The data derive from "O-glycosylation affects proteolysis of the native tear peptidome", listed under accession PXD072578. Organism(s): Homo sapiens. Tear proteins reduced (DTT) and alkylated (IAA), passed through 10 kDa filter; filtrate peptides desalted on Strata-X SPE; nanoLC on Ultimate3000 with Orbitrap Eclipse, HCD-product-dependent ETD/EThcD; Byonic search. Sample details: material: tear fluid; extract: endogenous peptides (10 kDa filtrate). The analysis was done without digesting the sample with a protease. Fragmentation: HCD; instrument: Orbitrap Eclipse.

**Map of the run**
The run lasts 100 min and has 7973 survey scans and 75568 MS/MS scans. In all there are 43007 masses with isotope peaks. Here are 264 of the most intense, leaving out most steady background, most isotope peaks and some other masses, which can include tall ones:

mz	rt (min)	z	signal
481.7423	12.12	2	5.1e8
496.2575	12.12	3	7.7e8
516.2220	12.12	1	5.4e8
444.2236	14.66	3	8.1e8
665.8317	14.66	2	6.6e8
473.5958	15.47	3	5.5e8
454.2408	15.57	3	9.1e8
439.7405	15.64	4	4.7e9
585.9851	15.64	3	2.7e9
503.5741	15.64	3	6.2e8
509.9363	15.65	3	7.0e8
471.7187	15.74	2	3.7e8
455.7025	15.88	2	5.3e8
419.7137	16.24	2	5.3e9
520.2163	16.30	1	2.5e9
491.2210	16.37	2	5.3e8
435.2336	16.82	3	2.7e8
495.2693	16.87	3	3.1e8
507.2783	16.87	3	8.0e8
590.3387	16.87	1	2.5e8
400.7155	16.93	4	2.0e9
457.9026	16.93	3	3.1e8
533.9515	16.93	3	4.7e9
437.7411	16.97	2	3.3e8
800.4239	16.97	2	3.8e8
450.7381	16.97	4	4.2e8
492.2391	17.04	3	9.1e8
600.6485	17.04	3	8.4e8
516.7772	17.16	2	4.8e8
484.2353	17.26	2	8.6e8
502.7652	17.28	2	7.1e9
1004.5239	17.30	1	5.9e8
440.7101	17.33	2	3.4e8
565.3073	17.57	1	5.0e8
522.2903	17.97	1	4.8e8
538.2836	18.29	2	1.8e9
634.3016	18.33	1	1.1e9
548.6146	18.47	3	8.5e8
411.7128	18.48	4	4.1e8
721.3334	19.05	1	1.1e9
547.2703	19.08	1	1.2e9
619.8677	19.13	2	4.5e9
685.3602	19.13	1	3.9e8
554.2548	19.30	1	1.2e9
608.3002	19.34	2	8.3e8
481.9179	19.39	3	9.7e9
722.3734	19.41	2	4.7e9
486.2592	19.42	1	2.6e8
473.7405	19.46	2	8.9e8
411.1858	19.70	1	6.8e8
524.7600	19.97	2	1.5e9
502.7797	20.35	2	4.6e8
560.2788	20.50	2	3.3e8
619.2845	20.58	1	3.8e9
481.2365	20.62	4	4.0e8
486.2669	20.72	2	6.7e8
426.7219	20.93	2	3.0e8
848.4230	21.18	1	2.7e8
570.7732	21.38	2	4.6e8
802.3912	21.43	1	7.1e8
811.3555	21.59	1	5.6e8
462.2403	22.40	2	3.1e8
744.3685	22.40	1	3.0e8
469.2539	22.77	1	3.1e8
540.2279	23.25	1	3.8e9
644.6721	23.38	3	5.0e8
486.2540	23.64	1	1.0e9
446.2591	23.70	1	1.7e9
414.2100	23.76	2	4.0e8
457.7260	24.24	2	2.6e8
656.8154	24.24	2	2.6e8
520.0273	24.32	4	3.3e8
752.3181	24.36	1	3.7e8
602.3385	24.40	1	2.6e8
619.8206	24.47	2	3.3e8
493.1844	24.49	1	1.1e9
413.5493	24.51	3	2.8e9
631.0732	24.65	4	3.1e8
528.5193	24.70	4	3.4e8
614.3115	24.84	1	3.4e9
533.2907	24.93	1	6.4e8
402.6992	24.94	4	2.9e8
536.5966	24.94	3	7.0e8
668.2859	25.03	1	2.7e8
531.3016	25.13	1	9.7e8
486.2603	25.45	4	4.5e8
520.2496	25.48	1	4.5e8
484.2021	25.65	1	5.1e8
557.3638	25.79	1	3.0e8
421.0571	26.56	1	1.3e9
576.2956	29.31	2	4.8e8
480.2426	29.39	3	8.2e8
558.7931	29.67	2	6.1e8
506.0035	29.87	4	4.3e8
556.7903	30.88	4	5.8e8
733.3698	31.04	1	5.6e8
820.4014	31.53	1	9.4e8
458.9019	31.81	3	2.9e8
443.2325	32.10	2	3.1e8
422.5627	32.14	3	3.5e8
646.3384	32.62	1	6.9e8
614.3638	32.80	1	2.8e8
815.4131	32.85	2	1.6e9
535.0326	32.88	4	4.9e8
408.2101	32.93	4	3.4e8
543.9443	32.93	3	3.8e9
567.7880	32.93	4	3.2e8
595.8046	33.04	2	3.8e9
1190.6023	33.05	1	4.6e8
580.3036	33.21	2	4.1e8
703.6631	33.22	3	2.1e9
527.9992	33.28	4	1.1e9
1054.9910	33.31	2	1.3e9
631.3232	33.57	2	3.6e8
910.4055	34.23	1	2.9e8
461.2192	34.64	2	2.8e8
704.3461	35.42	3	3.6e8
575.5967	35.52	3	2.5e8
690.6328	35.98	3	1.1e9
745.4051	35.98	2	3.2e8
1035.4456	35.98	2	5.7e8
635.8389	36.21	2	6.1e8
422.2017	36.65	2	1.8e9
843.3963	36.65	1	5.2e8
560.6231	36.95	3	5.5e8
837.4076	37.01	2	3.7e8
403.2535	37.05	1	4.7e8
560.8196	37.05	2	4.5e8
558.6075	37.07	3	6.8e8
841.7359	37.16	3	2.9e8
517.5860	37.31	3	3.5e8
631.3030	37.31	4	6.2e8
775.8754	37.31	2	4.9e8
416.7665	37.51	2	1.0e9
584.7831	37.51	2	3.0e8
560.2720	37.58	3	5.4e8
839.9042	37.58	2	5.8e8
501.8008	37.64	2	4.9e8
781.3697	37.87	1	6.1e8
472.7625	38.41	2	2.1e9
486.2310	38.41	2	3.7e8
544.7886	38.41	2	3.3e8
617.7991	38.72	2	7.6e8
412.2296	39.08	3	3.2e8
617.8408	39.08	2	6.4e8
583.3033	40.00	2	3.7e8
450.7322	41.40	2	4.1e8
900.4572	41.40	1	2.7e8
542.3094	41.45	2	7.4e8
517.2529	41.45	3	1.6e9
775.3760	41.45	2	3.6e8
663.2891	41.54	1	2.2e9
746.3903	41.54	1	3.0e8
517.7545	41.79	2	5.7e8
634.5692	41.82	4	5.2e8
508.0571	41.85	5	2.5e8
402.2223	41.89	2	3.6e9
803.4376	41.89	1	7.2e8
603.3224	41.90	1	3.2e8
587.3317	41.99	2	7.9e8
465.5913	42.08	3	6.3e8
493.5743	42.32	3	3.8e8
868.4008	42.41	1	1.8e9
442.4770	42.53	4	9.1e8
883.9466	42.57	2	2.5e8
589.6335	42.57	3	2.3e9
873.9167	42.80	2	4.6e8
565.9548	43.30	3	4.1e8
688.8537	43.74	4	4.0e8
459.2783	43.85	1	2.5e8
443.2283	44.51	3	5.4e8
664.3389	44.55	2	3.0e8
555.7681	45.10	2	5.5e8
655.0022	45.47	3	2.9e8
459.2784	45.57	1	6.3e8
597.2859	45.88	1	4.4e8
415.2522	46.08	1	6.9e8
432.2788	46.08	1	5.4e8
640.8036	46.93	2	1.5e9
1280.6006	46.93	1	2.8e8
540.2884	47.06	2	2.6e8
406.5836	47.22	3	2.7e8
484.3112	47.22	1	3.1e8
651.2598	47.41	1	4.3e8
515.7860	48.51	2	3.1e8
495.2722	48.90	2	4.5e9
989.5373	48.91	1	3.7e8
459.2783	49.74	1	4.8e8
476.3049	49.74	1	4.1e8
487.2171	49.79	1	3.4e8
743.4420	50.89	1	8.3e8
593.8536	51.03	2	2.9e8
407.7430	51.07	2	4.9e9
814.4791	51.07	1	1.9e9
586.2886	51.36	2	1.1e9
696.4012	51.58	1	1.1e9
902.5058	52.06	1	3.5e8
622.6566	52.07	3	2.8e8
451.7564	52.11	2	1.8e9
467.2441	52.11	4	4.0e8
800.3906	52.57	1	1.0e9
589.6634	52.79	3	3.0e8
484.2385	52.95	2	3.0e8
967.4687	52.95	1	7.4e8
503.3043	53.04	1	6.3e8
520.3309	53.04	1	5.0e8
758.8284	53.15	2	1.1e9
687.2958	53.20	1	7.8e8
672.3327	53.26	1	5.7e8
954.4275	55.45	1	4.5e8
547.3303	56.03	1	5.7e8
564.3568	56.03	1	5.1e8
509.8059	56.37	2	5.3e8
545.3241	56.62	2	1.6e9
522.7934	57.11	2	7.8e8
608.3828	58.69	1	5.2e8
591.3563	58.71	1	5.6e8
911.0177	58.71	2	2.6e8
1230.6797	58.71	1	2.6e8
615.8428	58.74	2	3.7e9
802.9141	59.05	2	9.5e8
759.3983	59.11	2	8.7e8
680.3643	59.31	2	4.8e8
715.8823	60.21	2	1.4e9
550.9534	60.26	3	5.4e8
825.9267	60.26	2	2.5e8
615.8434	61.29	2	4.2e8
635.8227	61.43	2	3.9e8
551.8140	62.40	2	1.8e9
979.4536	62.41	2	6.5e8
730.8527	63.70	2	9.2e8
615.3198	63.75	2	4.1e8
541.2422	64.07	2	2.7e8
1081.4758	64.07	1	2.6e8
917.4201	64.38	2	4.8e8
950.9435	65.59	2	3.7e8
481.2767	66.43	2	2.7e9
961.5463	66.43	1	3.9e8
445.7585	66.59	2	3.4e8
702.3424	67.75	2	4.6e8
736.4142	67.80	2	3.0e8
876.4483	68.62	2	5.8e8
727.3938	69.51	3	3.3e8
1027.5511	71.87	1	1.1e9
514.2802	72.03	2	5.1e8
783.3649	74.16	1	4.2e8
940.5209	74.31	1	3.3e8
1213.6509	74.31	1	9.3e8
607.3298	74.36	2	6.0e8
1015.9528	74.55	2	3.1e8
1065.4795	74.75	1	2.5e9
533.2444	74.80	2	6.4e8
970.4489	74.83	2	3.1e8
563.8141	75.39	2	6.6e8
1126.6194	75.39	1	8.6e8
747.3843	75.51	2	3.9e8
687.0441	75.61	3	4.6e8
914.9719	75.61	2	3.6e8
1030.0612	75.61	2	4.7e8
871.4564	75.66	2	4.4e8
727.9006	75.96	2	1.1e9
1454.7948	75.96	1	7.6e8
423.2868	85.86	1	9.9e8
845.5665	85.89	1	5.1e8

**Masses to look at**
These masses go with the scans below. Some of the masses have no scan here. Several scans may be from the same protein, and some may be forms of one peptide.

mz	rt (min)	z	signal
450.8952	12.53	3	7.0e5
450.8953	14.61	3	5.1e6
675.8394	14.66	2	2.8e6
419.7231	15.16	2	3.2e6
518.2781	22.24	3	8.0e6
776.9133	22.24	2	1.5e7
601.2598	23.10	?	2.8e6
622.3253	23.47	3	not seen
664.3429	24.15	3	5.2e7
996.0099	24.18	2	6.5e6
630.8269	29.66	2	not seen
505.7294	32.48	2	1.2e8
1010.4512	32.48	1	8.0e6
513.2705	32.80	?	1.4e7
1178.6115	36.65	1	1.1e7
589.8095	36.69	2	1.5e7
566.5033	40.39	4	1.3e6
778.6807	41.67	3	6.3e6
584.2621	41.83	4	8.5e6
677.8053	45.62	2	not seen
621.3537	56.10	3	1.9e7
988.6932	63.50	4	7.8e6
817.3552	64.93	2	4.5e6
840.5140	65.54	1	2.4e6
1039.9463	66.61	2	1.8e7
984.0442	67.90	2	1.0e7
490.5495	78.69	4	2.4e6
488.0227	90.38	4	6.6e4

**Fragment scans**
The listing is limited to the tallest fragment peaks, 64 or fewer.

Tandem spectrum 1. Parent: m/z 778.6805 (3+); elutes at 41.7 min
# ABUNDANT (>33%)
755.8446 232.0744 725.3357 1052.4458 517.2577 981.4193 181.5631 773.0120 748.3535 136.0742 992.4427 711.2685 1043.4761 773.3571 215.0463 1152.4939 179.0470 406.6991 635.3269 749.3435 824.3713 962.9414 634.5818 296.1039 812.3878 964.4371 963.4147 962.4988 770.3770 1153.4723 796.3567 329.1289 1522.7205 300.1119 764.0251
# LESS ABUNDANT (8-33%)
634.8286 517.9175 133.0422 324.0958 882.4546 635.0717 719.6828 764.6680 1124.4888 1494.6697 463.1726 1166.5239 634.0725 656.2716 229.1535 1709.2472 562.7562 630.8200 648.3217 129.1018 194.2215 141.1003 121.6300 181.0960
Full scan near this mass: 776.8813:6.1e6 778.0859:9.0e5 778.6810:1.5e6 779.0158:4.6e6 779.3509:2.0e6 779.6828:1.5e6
Putative IDs:
1. AC[Carbamidomethyl]YC[Carbamidomethyl]RIPAC[Carbamidomethyl]IAGERRYGTC[Carbamidomethyl] (prob. 90%)
Protein: Neutrophil defensin 1 (DEFA1, P59665)
Interpreted peaks: imm C(cam) at 133.0422; imm Y at 136.0742; y(1) at 179.0470; b(2) at 232.0744; PAC[Carbamidomethyl] internal at 329.1289; y(6) 2+ at 406.6991; y(5) at 656.2716; b(5) at 711.2685; y(13) 2+ at 755.8446; p-NH3 3+ at 773.0120; y(6) at 812.3878; y(8)-NH3 at 981.4193; b(8) at 992.4427; y(17)-NH3 2+ at 1043.4761; y(9)-NH3 at 1052.4458; b(9) at 1152.4939

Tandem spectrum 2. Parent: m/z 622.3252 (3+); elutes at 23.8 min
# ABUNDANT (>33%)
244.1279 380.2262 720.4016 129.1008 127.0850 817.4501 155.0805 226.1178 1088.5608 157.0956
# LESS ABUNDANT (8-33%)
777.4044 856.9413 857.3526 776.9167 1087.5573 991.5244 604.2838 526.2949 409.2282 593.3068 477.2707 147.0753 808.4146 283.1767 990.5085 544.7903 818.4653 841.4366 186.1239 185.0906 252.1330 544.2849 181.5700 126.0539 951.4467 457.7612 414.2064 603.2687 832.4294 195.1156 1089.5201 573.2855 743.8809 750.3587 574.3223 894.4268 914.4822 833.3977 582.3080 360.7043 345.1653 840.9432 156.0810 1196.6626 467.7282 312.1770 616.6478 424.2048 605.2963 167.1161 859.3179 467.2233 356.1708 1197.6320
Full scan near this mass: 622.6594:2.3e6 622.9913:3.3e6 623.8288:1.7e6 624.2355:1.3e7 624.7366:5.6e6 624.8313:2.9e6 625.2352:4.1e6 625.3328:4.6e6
Putative IDs:
1. SPQGGNKPQGPPPPPGKPQ (prob. 99%)
Protein: Basic salivary proline-rich protein 1 (PRB1, P04280)
Interpreted peaks: y(1) at 147.0753; a(2) at 157.0956; b(2) at 185.0906; y(2)-H2O at 226.1178; y(2) at 244.1279; GPP internal at 252.1330; PGK internal at 283.1767; y(6) 2+ at 312.1770; y(7) 2+ at 360.7043; PPGK internal at 380.2262; y(8) 2+ at 409.2282; y(9) 2+ at 457.7612; b(10)-H2O 2+ at 467.2233; b(10)-NH3 2+ at 467.7282; y(5) at 526.2949; b(12) 2+ at 573.2855; p-NH3 3+ at 616.6478; y(7) at 720.4016; y(16) 2+ at 776.9167; y(8) at 817.4501; y(17)-NH3 2+ at 832.4294; y(17) 2+ at 840.9432; b(9) at 894.4268; b(10) at 951.4467

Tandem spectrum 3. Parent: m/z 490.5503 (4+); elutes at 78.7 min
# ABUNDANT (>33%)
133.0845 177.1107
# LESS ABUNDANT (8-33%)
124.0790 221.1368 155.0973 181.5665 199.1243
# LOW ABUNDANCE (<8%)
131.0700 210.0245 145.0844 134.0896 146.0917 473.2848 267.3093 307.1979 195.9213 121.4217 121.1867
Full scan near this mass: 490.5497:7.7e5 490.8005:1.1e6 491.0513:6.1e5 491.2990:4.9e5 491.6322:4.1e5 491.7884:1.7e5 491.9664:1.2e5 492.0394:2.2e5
Putative IDs: no confident match

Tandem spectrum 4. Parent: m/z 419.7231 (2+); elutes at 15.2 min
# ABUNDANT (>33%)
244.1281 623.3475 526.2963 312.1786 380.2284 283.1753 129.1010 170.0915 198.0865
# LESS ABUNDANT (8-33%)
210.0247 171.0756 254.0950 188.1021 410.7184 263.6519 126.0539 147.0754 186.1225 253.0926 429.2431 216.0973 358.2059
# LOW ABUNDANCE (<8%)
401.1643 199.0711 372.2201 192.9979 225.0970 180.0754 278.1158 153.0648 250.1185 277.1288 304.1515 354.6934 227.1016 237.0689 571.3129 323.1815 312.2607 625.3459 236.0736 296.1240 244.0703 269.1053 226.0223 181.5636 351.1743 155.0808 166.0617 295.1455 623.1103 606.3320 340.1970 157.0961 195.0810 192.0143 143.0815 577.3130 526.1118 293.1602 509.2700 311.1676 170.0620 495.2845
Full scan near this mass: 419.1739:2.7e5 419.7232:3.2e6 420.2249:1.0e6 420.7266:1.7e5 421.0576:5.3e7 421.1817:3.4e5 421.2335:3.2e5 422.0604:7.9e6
Putative IDs:
1. QSPPGKPQ (prob. 98%)
Protein: Basic salivary proline-rich protein 1 (PRB1, P04280)
Interpreted peaks: y(1) at 147.0754; PG internal at 155.0808; GK internal at 186.1225; a(2) at 188.1021; b(2)-H2O at 198.0865; b(2)-NH3 at 199.0711; b(2) at 216.0973; y(2)-NH3 at 227.1016; y(2) at 244.1281; y(5) 2+ at 263.6519; PGK internal at 283.1753; b(3)-NH3 at 296.1240; y(6) 2+ at 312.1786; y(3) at 372.2201; PPGK internal at 380.2284; p-H2O 2+ at 410.7184; y(4) at 429.2431; y(5)-NH3 at 509.2700; y(5) at 526.2963; b(6)-H2O at 577.3130; y(6) at 623.3475

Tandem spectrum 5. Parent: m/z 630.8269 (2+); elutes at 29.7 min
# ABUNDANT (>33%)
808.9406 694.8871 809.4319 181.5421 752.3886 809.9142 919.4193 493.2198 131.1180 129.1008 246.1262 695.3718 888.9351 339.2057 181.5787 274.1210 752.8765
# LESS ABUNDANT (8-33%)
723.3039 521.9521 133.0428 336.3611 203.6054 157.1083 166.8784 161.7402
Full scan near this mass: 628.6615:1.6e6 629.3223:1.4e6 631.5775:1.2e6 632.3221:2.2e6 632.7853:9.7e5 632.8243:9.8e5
Putative IDs: no reliable match

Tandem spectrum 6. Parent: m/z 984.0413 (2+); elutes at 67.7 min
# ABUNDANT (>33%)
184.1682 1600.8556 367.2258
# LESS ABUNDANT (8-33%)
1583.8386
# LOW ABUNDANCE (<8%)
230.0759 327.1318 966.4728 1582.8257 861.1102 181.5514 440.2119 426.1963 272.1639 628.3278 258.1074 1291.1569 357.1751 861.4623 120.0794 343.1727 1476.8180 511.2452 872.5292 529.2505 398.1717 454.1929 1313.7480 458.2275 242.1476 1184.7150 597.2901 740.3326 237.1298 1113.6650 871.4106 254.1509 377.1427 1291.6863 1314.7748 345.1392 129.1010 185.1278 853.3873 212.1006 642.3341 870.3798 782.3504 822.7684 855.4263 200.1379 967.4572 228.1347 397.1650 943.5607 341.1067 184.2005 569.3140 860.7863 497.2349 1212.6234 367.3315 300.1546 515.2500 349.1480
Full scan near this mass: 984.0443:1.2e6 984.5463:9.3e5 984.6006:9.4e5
Putative IDs: unknown
A peptide near this m/z would explain some peaks: DGGFIYEAGLAPYKLRPV [z=2] - b(3) at 230.0759; b(4) at 377.1427; y(7) at 872.5292; y(11) at 1184.7150; y(13) at 1476.8180

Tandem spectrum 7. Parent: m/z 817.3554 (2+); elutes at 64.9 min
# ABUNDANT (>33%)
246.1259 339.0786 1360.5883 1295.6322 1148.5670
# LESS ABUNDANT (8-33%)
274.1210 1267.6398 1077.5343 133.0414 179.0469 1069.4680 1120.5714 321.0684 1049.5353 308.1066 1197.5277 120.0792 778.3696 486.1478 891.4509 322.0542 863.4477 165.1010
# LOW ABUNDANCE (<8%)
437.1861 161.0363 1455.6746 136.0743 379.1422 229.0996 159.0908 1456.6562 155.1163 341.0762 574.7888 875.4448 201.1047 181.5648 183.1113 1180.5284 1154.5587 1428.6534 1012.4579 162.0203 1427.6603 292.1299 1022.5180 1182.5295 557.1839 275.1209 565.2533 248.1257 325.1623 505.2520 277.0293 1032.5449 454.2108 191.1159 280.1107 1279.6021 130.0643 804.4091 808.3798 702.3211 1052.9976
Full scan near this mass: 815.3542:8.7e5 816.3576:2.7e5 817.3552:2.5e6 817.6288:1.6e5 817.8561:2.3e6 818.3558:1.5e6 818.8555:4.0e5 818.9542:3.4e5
Putative IDs:
1. C[Carbamidomethyl]IYQGRLWAFC[Carbamidomethyl]C[Carbamidomethyl] (prob. 99%)
Protein: Neutrophil defensin 1 (DEFA1, P59665) (or a close relative)
Interpreted peaks: imm F at 120.0792; a(1) at 133.0414; imm Y at 136.0743; imm W at 159.0908; y(1)-H2O at 161.0363; y(1) at 179.0469; a(2) at 246.1259; b(2) at 274.1210; FC[Carbamidomethyl]-CO internal at 280.1107; YQ internal at 292.1299; FC[Carbamidomethyl] internal at 308.1066; y(2)-H2O at 321.0684; y(2) at 339.0786; AFC[Carbamidomethyl] internal at 379.1422; b(3) at 437.1861; y(3) at 486.1478; YQGR internal at 505.2520; y(4) at 557.1839; b(4) at 565.2533; b(9) 2+ at 574.7888; b(6) at 778.3696; b(7) at 891.4509; y(7) at 1012.4579; a(8) at 1049.5353; y(8) at 1069.4680; b(8) at 1077.5343; a(9) at 1120.5714; b(9) at 1148.5670; y(9) at 1197.5277; a(10) at 1267.6398; b(10) at 1295.6322; y(10) at 1360.5883; b(11) at 1455.6746; y(11)-NH3 at 1456.6562

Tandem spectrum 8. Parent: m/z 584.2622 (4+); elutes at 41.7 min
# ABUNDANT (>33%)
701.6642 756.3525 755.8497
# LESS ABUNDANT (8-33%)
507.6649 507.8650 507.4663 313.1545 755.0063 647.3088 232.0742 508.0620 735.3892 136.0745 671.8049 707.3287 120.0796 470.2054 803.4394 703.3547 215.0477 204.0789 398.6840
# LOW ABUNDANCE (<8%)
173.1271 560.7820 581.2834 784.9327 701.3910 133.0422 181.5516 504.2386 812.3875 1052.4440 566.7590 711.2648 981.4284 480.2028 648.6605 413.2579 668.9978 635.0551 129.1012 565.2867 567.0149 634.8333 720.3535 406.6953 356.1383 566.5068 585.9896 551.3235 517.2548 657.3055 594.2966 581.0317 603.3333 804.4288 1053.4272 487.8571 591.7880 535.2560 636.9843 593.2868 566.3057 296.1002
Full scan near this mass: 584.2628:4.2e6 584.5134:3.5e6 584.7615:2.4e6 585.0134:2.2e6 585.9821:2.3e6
Same neutral mass as scan 1, in a different charge state and at about the same time. Recurring here: that scan's b(2), b(5), y(6), y(6) 2+ and y(13) 2+.
Putative IDs:
1. AC[Carbamidomethyl]YC[Carbamidomethyl]RIPAC[Carbamidomethyl]IAGERRYGTC[Carbamidomethyl] (prob. 99%)
Protein: Neutrophil defensin 1 (DEFA1, P59665)
Interpreted peaks: imm C(cam) at 133.0422; imm Y at 136.0745; a(2) at 204.0789; b(2) at 232.0742; b(5) 2+ at 356.1383; y(6) 2+ at 406.6953; YC[Carbamidomethyl]R internal at 480.2028; y(13) 3+ at 504.2386; y(9) 2+ at 535.2560; y(18) 4+ at 566.5068; y(18) 4+ isotope at 566.7590; y(18) 4+ 2nd isotope at 567.0149; y(10) 2+ at 591.7880; YC[Carbamidomethyl]RI internal at 593.2868; y(16) 3+ at 647.3088; y(11) 2+ at 671.8049; y(17) 3+ at 701.6642; y(12) 2+ at 707.3287; b(5) at 711.2648; y(18) 3+ at 755.0063; y(13) 2+ at 755.8497; y(13) 2+ isotope at 756.3525; y(6) at 812.3875; y(8)-NH3 at 981.4284; y(9)-NH3 at 1052.4440

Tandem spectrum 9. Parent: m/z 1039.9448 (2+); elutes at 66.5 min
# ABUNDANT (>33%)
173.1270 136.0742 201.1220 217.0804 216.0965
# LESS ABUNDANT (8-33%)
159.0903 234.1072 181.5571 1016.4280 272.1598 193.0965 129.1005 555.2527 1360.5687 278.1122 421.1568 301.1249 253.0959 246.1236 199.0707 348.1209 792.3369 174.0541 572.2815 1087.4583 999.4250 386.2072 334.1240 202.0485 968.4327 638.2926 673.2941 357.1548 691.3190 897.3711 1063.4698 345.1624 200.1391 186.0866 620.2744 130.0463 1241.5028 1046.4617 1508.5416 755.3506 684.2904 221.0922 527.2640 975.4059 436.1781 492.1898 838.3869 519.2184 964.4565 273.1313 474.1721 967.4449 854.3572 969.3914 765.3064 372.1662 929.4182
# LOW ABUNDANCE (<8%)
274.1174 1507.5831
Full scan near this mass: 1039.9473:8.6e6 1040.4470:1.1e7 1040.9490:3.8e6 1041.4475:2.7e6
Putative IDs: unknown

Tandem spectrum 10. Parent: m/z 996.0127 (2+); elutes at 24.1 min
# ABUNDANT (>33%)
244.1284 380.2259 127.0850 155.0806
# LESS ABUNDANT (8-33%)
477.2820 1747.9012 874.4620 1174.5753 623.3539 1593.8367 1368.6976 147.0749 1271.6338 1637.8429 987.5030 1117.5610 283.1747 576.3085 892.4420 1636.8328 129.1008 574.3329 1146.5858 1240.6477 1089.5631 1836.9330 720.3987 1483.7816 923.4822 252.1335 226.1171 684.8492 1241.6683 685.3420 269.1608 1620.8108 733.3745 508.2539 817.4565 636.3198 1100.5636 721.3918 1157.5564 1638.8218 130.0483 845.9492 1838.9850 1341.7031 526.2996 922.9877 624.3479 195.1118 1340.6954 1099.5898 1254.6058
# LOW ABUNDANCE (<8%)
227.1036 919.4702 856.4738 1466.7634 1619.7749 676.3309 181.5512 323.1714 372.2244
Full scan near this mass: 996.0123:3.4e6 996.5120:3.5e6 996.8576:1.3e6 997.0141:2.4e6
Putative IDs:
1. GPPQQGGNRPQGPPPPGKPQ (prob. 99%)
Protein: Basic salivary proline-rich protein 1 (PRB1, P04280)
Interpreted peaks: a(2) at 127.0850; y(1)-NH3 at 130.0483; y(1) at 147.0749; b(2) at 155.0806; PP internal at 195.1118; y(2)-H2O at 226.1171; y(2)-NH3 at 227.1036; y(2) at 244.1284; b(3) at 252.1335; PGK internal at 283.1747; PPQ internal at 323.1714; y(3) at 372.2244; PPPGK internal at 477.2820; b(5) at 508.2539; y(5) at 526.2996; PPPPGK internal at 574.3329; y(6) at 623.3539; b(13) 2+ at 636.3198; b(14)-NH3 2+ at 676.3309; b(14) 2+ at 684.8492; y(7) at 720.3987; b(15) 2+ at 733.3745; y(8) at 817.4565; y(9) at 874.4620; b(9) at 892.4420; b(19) 2+ at 922.9877; b(19) 2+ isotope at 923.4822; p-NH3 2+ at 987.5030; a(11) at 1089.5631; y(11) at 1099.5898; b(11) at 1117.5610; a(12) at 1146.5858; b(12)-NH3 at 1157.5564; b(12) at 1174.5753; b(13)-NH3 at 1254.6058; b(13) at 1271.6338; b(14) at 1368.6976; y(15)-NH3 at 1466.7634; y(15) at 1483.7816; b(17) at 1619.7749; b(18) at 1747.9012; y(18) at 1836.9330

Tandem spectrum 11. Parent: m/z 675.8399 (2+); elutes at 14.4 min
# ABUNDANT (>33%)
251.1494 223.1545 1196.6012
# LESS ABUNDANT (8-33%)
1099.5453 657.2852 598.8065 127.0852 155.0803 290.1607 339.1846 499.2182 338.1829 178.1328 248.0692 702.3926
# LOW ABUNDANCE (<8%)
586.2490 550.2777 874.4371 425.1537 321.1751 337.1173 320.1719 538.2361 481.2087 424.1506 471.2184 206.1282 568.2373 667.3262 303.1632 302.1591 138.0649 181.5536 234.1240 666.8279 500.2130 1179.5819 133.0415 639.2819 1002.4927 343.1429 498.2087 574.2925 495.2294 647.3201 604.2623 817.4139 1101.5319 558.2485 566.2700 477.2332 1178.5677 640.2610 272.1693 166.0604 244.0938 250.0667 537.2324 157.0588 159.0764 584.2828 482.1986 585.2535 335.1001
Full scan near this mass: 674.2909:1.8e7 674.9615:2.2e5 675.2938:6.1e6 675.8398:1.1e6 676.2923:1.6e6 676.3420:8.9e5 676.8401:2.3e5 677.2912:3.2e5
Putative IDs:
1. GPPPQGDKSQSPR (prob. 98%)
Protein: Basic salivary proline-rich protein 1 (PRB1, P04280)
Interpreted peaks: a(2) at 127.0852; b(2) at 155.0803; b(3)-H2O at 234.1240; y(2) at 272.1693; y(10) 2+ at 550.2777; y(5) at 574.2925; y(11) 2+ at 598.8065; y(12) 2+ at 647.3201; p-H2O 2+ at 666.8279; p-NH3 2+ at 667.3262; y(6) at 702.3926; y(7) at 817.4139; y(8) at 874.4371; y(9) at 1002.4927; y(10) at 1099.5453; y(11)-NH3 at 1179.5819; y(11) at 1196.6012

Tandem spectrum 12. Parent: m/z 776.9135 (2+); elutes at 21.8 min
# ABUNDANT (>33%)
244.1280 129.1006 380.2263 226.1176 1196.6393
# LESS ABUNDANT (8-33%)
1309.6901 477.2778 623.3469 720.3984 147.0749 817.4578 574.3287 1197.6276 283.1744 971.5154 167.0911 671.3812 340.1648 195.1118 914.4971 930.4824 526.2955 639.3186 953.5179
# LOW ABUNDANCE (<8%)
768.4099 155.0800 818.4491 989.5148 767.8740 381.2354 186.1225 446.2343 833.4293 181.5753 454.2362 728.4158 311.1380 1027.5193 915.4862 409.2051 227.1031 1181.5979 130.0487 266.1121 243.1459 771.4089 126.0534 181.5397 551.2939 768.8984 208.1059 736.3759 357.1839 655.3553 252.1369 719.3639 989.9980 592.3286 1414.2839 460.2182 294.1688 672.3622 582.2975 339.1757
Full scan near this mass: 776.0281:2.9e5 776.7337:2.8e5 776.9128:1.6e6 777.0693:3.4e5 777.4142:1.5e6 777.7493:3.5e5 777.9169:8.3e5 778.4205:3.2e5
Against scan 2, the neutral mass is about 312.14 Da lighter. The peaks in common include scan 2's y(1), y(2), y(5), y(7) and y(8). Shifted by that mass: that scan's b(9) to 582.2975 (b(6) here), b(10) to 639.3186 (b(7) here).
Putative IDs:
1. GGNKPQGPPPPPGKPQ (prob. 99%)
Protein: Basic salivary proline-rich protein 1 (PRB1, P04280)
Interpreted peaks: y(1)-NH3 at 130.0487; y(1) at 147.0749; GP internal at 155.0800; GK internal at 186.1225; PP internal at 195.1118; y(2)-H2O at 226.1176; y(2)-NH3 at 227.1031; NK internal at 243.1459; y(2) at 244.1280; PGK internal at 283.1744; b(4)-H2O at 339.1757; b(4)-NH3 at 340.1648; b(4) at 357.1839; PPGK internal at 380.2263; PPPPG internal at 446.2343; b(5) at 454.2362; PPPGK internal at 477.2778; y(5) at 526.2955; PPPPGK internal at 574.3287; b(6) at 582.2975; y(6) at 623.3469; b(7) at 639.3186; b(14) 2+ at 655.3553; y(7) at 720.3984; b(8) at 736.3759; p-NH3 2+ at 768.4099; y(8) at 817.4578; b(9) at 833.4293; y(9) at 914.4971; b(10) at 930.4824; y(10) at 971.5154; b(11) at 1027.5193; b(13) at 1181.5979; y(12) at 1196.6393; b(14) at 1309.6901

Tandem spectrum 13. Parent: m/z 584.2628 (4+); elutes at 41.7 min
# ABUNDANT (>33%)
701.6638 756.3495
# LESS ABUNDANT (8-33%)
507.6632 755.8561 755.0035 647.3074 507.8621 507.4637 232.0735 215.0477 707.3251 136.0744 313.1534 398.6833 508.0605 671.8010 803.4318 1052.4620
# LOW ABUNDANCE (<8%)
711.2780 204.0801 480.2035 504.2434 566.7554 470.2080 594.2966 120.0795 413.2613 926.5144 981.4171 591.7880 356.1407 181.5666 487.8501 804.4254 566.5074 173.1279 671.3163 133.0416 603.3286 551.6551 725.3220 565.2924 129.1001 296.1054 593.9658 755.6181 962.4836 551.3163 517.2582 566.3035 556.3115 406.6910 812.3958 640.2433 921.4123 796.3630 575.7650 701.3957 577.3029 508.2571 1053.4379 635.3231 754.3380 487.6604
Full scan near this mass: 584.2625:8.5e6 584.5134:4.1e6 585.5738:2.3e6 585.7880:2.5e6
Same precursor as scan 8 and at about the same time. Shared peaks include that scan's y(11) 2+, y(12) 2+, y(13) 2+, y(13) 3+, y(16) 3+, y(17) 3+, y(18) 3+ and y(18) 4+.
Putative IDs:
1. AC[Carbamidomethyl]YC[Carbamidomethyl]RIPAC[Carbamidomethyl]IAGERRYGTC[Carbamidomethyl] (prob. 99%)
Protein: Neutrophil defensin 1 (DEFA1, P59665)
Interpreted peaks: imm Y at 136.0744; a(2) at 204.0801; b(2) at 232.0735; b(5) 2+ at 356.1407; y(6) 2+ at 406.6910; YC[Carbamidomethyl]R internal at 480.2035; y(13) 3+ at 504.2434; y(18) 4+ at 566.5074; y(18) 4+ isotope at 566.7554; y(10) 2+ at 591.7880; y(15) 3+ at 593.9658; y(15) 3+ isotope at 594.2966; y(16) 3+ at 647.3074; y(11) 2+ at 671.8010; y(17) 3+ at 701.6638; y(12) 2+ at 707.3251; b(5) at 711.2780; y(18) 3+ at 755.0035; y(13) 2+ at 755.8561; y(6) at 812.3958; b(7) at 921.4123; y(8)-NH3 at 981.4171; y(9)-NH3 at 1052.4620

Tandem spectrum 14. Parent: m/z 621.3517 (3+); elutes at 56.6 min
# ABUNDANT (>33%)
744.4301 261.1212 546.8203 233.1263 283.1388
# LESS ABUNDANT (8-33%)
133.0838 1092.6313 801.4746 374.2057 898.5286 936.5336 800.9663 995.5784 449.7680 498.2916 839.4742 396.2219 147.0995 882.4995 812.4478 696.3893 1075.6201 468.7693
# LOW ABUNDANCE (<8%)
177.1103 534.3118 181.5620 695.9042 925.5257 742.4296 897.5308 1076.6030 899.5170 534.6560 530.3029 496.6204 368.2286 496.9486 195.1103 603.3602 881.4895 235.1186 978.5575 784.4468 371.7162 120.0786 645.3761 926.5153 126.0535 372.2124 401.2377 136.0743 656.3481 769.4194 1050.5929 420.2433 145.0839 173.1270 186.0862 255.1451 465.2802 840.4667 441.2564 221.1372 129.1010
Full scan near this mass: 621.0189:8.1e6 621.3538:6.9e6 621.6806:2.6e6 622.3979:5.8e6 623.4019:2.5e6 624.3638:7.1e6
Putative IDs: not identified
A peptide near this m/z would explain some peaks: PYLPGQLPPPPLYRPR [z=3] - b(2) at 261.1212; b(3) at 374.2057; b(7) at 769.4194; y(6) at 801.4746; y(7) at 898.5286; y(8) at 995.5784; y(9) at 1092.6313

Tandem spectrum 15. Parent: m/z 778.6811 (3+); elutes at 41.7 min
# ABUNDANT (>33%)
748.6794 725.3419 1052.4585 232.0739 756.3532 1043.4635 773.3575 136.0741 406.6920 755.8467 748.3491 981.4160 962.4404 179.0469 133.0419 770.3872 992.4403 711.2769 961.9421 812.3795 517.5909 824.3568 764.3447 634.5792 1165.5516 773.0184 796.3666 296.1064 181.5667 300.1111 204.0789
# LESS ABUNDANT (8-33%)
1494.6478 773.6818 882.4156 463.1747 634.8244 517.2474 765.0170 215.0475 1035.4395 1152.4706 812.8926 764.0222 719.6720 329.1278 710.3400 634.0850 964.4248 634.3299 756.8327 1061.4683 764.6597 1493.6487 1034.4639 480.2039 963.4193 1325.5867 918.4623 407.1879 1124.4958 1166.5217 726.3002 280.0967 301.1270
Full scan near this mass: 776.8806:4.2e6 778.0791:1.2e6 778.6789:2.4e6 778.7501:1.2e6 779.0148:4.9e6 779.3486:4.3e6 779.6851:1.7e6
Same neutral mass as scan 13, in a different charge state and at about the same time. Recurring here: that scan's b(2), b(5), y(6), y(6) 2+ and y(13) 2+.
Putative IDs:
1. AC[Carbamidomethyl]YC[Carbamidomethyl]RIPAC[Carbamidomethyl]IAGERRYGTC[Carbamidomethyl] (prob. 90%)
Protein: Neutrophil defensin 1 (DEFA1, P59665)
Interpreted peaks: imm C(cam) at 133.0419; imm Y at 136.0741; y(1) at 179.0469; a(2) at 204.0789; b(2) at 232.0739; y(2) at 280.0967; PAC[Carbamidomethyl] internal at 329.1278; y(6) 2+ at 406.6920; YC[Carbamidomethyl]R internal at 480.2039; b(5) at 711.2769; y(13) 2+ at 755.8467; y(13) 2+ isotope at 756.3532; p-NH3 3+ at 773.0184; p-NH3 3+ isotope at 773.3575; y(6) at 812.3795; b(6) at 824.3568; y(16)-NH3 2+ at 961.9421; y(16)-NH3 2+ isotope at 962.4404; y(8)-NH3 at 981.4160; b(8) at 992.4403; y(17)-NH3 2+ at 1043.4635; y(9)-NH3 at 1052.4585; b(9) at 1152.4706; y(10)-NH3 at 1165.5516; y(11)-NH3 at 1325.5867; y(13)-NH3 at 1493.6487; y(13)-NH3 isotope at 1494.6478

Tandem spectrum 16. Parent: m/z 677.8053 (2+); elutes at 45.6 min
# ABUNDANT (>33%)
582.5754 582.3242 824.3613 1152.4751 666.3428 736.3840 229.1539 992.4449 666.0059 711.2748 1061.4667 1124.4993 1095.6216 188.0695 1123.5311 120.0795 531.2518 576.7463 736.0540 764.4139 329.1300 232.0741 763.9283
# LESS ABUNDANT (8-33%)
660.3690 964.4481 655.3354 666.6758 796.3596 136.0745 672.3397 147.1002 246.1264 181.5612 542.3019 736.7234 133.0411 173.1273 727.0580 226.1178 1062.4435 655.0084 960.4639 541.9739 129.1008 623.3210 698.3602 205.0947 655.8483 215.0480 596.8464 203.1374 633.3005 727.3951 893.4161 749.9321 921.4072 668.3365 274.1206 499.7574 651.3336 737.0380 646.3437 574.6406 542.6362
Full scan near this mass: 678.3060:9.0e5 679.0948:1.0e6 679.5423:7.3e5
Compared with scan 1, this peptide measures about 979.42 Da lighter. Recurring here: that scan's b(2), b(5), b(8) and b(9).
Putative IDs:
1. AC[Carbamidomethyl]YC[Carbamidomethyl]RIPAC[Carbamidomethyl]IA (prob. 99%)
Protein: Neutrophil defensin 1 (DEFA1, P59665)
Interpreted peaks: imm Y at 136.0745; y(2) at 203.1374; b(2) at 232.0741; PAC[Carbamidomethyl] internal at 329.1300; y(5) at 531.2518; b(9) 2+ at 576.7463; b(5) at 711.2748; a(6) at 796.3596; b(6) at 824.3613; a(7) at 893.4161; b(7) at 921.4072; y(8) at 960.4639; a(8) at 964.4481; b(8) at 992.4449; y(9) at 1123.5311; b(9) at 1152.4751

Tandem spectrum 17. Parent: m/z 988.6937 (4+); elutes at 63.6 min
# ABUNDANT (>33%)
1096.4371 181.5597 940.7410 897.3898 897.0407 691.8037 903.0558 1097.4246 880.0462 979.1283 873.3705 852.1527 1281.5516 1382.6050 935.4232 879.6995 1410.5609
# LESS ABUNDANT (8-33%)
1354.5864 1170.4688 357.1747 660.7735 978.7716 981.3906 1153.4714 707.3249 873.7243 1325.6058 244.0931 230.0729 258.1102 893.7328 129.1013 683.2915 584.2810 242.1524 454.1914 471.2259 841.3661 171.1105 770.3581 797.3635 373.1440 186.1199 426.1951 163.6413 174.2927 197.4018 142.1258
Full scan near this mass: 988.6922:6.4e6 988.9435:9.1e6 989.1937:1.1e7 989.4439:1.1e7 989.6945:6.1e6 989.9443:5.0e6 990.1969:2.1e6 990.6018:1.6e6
Putative IDs: none found

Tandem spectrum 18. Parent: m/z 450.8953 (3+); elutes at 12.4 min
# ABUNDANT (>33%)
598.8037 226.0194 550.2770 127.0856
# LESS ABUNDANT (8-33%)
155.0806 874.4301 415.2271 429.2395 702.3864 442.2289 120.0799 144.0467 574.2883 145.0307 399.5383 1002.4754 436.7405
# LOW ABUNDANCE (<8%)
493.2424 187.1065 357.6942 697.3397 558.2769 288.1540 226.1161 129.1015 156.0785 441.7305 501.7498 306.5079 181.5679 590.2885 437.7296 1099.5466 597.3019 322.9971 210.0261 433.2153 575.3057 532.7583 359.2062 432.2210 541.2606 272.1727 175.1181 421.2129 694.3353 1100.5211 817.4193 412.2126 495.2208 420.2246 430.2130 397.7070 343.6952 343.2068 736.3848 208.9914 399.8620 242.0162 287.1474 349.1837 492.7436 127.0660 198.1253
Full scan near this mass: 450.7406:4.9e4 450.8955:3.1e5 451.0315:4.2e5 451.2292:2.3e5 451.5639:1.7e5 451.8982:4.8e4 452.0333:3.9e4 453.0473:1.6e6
The same neutral mass as scan 11, in a different charge state, but 2 min earlier. Shared peaks include that scan's y(2), y(5), y(6), y(7), y(8), y(10), y(10) 2+ and y(11) 2+.
Putative IDs:
1. GPPPQGDKSQSPR (prob. 98%)
Protein: Basic salivary proline-rich protein 1 (PRB1, P04280)
Interpreted peaks: a(2) at 127.0856; b(2) at 155.0806; y(1) at 175.1181; PQ-CO internal at 198.1253; PQ internal at 226.1161; y(2) at 272.1727; b(4) at 349.1837; y(3) at 359.2062; y(11) 3+ at 399.5383; PPPQ internal at 420.2246; y(8) 2+ at 437.7296; y(9)-H2O 2+ at 492.7436; y(9)-NH3 2+ at 493.2424; PPQGD internal at 495.2208; y(9) 2+ at 501.7498; y(10) 2+ at 550.2770; y(5) at 574.2883; y(11)-NH3 2+ at 590.2885; y(11) 2+ at 598.8037; y(6) at 702.3864; y(7) at 817.4193; y(8) at 874.4301; y(10) at 1099.5466

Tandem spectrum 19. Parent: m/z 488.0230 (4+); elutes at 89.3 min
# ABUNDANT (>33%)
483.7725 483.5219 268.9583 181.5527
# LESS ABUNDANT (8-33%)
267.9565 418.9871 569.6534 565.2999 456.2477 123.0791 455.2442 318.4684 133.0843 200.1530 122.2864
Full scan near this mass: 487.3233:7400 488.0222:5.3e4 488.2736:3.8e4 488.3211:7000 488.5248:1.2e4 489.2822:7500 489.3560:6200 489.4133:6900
Putative IDs: no reliable match

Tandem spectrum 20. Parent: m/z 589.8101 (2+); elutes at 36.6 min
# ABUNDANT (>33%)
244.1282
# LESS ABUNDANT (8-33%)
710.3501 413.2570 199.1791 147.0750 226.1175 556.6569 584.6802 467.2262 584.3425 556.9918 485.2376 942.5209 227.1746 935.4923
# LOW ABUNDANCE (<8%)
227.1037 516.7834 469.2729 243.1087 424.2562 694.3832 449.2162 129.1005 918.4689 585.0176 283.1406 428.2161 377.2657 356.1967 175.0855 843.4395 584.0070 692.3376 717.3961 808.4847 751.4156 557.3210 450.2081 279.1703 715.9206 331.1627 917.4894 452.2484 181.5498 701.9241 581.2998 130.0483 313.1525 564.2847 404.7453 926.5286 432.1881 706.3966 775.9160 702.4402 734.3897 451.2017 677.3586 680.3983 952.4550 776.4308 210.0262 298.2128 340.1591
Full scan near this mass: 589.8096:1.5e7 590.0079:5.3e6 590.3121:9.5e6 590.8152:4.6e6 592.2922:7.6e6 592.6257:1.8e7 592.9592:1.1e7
Putative IDs:
1. LIAGNPQGPSPQ (prob. 99%)
Protein: Basic salivary proline-rich protein 1 (PRB1, P04280)
Interpreted peaks: y(1)-NH3 at 130.0483; y(1) at 147.0750; a(2) at 199.1791; y(2)-H2O at 226.1175; y(2)-NH3 at 227.1037; b(2) at 227.1746; AGN internal at 243.1087; y(2) at 244.1282; PQG internal at 283.1406; b(3) at 298.2128; y(3)-H2O at 313.1525; y(3) at 331.1627; NPQ internal at 340.1591; y(4) at 428.2161; b(5)-NH3 at 452.2484; y(5)-H2O at 467.2262; b(5) at 469.2729; y(5) at 485.2376; p-NH3 2+ at 581.2998; b(7)-NH3 at 677.3586; y(7)-H2O at 692.3376; b(7) at 694.3832; y(7) at 710.3501; b(8)-NH3 at 734.3897; b(8) at 751.4156; b(10)-H2O at 917.4894; b(10)-NH3 at 918.4689; b(10) at 935.4923; y(10) at 952.4550

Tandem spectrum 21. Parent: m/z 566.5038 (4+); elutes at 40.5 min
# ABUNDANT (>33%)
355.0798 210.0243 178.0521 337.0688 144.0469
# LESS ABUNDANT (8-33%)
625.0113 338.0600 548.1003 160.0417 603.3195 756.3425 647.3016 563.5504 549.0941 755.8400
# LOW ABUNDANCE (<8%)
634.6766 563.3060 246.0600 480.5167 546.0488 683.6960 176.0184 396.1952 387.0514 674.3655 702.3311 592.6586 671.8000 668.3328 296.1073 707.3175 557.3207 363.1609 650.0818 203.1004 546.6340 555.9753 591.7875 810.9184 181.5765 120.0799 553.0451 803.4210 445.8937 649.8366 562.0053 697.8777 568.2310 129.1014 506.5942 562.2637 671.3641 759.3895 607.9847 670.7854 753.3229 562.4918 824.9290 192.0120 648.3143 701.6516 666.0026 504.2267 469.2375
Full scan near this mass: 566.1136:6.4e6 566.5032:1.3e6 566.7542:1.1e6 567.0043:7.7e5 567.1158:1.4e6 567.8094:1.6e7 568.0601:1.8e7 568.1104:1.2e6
Compared with scan 8, this peptide measures about 71.03 Da lighter. Shared peaks include that scan's y(10) 2+, y(11) 2+, y(12) 2+, y(13) 2+, y(13) 3+, y(16) 3+ and y(17) 3+.
Putative IDs:
1. C[Carbamidomethyl]YC[Carbamidomethyl]RIPAC[Carbamidomethyl]IAGERRYGTC[Carbamidomethyl] (prob. 90%)
Protein: Neutrophil defensin 1 (DEFA1, P59665) (or a close relative)
Interpreted peaks: a(2) at 296.1073; y(13) 3+ at 504.2267; p-H2O 4+ at 562.0053; y(10) 2+ at 591.7875; y(16) 3+ at 647.3016; y(11) 2+ at 671.8000; y(17) 3+ at 701.6516; y(12) 2+ at 707.3175; b(5) at 753.3229; y(13) 2+ at 755.8400; y(13) 2+ isotope at 756.3425

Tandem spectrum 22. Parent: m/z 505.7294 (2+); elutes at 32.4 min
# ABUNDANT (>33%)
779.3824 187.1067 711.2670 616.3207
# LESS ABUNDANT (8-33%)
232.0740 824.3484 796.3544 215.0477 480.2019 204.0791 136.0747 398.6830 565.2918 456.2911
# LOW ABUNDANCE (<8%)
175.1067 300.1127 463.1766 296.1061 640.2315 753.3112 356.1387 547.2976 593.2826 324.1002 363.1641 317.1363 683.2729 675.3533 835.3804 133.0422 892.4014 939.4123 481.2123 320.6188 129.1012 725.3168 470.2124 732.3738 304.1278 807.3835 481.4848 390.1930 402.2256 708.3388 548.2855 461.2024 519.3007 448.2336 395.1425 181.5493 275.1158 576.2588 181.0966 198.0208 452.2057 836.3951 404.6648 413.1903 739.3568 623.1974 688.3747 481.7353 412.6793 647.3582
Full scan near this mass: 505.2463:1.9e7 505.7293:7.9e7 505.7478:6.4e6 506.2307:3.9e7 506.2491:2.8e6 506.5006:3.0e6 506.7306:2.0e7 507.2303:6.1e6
Relative to scan 16, this peptide measures about 344.15 Da lighter. The peaks in common include scan 16's b(2), b(5) and b(6). Moved by the same mass: scan 16's y(5) to 187.1067 (y(2) here), y(8) to 616.3207 (y(5) here), y(9) to 779.3824 (y(6) here).
Putative IDs:
1. AC[Carbamidomethyl]YC[Carbamidomethyl]RIPA (prob. 99%)
Protein: Neutrophil defensin 1 (DEFA1, P59665)
Interpreted peaks: imm C(cam) at 133.0422; imm Y at 136.0747; y(2) at 187.1067; a(2) at 204.0791; b(2) at 232.0740; C[Carbamidomethyl]Y-CO internal at 296.1061; C[Carbamidomethyl]R internal at 317.1363; C[Carbamidomethyl]Y internal at 324.1002; b(5) 2+ at 356.1387; y(6) 2+ at 390.1930; b(6) 2+ at 412.6793; y(4) at 456.2911; b(7) 2+ at 461.2024; y(7) 2+ at 470.2124; YC[Carbamidomethyl]R internal at 480.2019; YC[Carbamidomethyl]RI internal at 593.2826; y(5) at 616.3207; C[Carbamidomethyl]YC[Carbamidomethyl]R internal at 640.2315; a(5) at 683.2729; b(5) at 711.2670; y(6) at 779.3824; a(6) at 796.3544; b(6) at 824.3484; y(7) at 939.4123

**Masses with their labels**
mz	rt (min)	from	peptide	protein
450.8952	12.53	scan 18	GPPPQGDKSQSPR	PRB1
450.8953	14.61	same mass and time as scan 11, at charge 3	GPPPQGDKSQSPR	PRB1
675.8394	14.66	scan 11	GPPPQGDKSQSPR	PRB1
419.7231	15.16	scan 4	QSPPGKPQ	PRB1
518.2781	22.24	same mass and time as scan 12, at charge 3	GGNKPQGPPPPPGKPQ	PRB1
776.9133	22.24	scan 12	GGNKPQGPPPPPGKPQ	PRB1
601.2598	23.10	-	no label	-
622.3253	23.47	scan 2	SPQGGNKPQGPPPPPGKPQ	PRB1
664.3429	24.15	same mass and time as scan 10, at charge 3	GPPQQGGNRPQGPPPPGKPQ	PRB1
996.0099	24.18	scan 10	GPPQQGGNRPQGPPPPGKPQ	PRB1
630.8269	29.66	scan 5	no label	-
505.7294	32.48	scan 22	AC[Carbamidomethyl]YC[Carbamidomethyl]RIPA	DEFA1
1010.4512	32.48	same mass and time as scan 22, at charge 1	AC[Carbamidomethyl]YC[Carbamidomethyl]RIPA	DEFA1
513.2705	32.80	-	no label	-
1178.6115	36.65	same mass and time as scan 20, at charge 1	LIAGNPQGPSPQ	PRB1
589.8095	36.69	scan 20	LIAGNPQGPSPQ	PRB1
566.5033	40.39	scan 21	C[Carbamidomethyl]YC[Carbamidomethyl]RIPAC[Carbamidomethyl]IAGERRYGTC[Carbamidomethyl]	DEFA1 (or a close relative)
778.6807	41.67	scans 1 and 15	AC[Carbamidomethyl]YC[Carbamidomethyl]RIPAC[Carbamidomethyl]IAGERRYGTC[Carbamidomethyl]	DEFA1
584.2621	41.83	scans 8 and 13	AC[Carbamidomethyl]YC[Carbamidomethyl]RIPAC[Carbamidomethyl]IAGERRYGTC[Carbamidomethyl]	DEFA1
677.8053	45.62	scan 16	AC[Carbamidomethyl]YC[Carbamidomethyl]RIPAC[Carbamidomethyl]IA	DEFA1
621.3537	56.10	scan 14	no label	-
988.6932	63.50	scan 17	no label	-
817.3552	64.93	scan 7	C[Carbamidomethyl]IYQGRLWAFC[Carbamidomethyl]C[Carbamidomethyl]	DEFA1 (or a close relative)
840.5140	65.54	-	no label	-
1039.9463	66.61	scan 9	no label	-
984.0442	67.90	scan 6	no label	-
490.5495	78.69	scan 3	no label	-
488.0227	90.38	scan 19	no label	-

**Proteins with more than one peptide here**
- Scans 1, 7, 8, 13, 15, 16, 21 and 22: 5 peptides of Neutrophil defensin 1 (DEFA1, P59665). These scans cover residues 65-94 of its 94 residues. 2 of the peptides could also come from a close relative.
- Scans 2, 4, 10, 11, 12, 18 and 20: 6 peptides of Basic salivary proline-rich protein 1 (PRB1, P04280). These scans cover residues 31-58, 140-152, 242-261 and 274-281 of its 392 residues.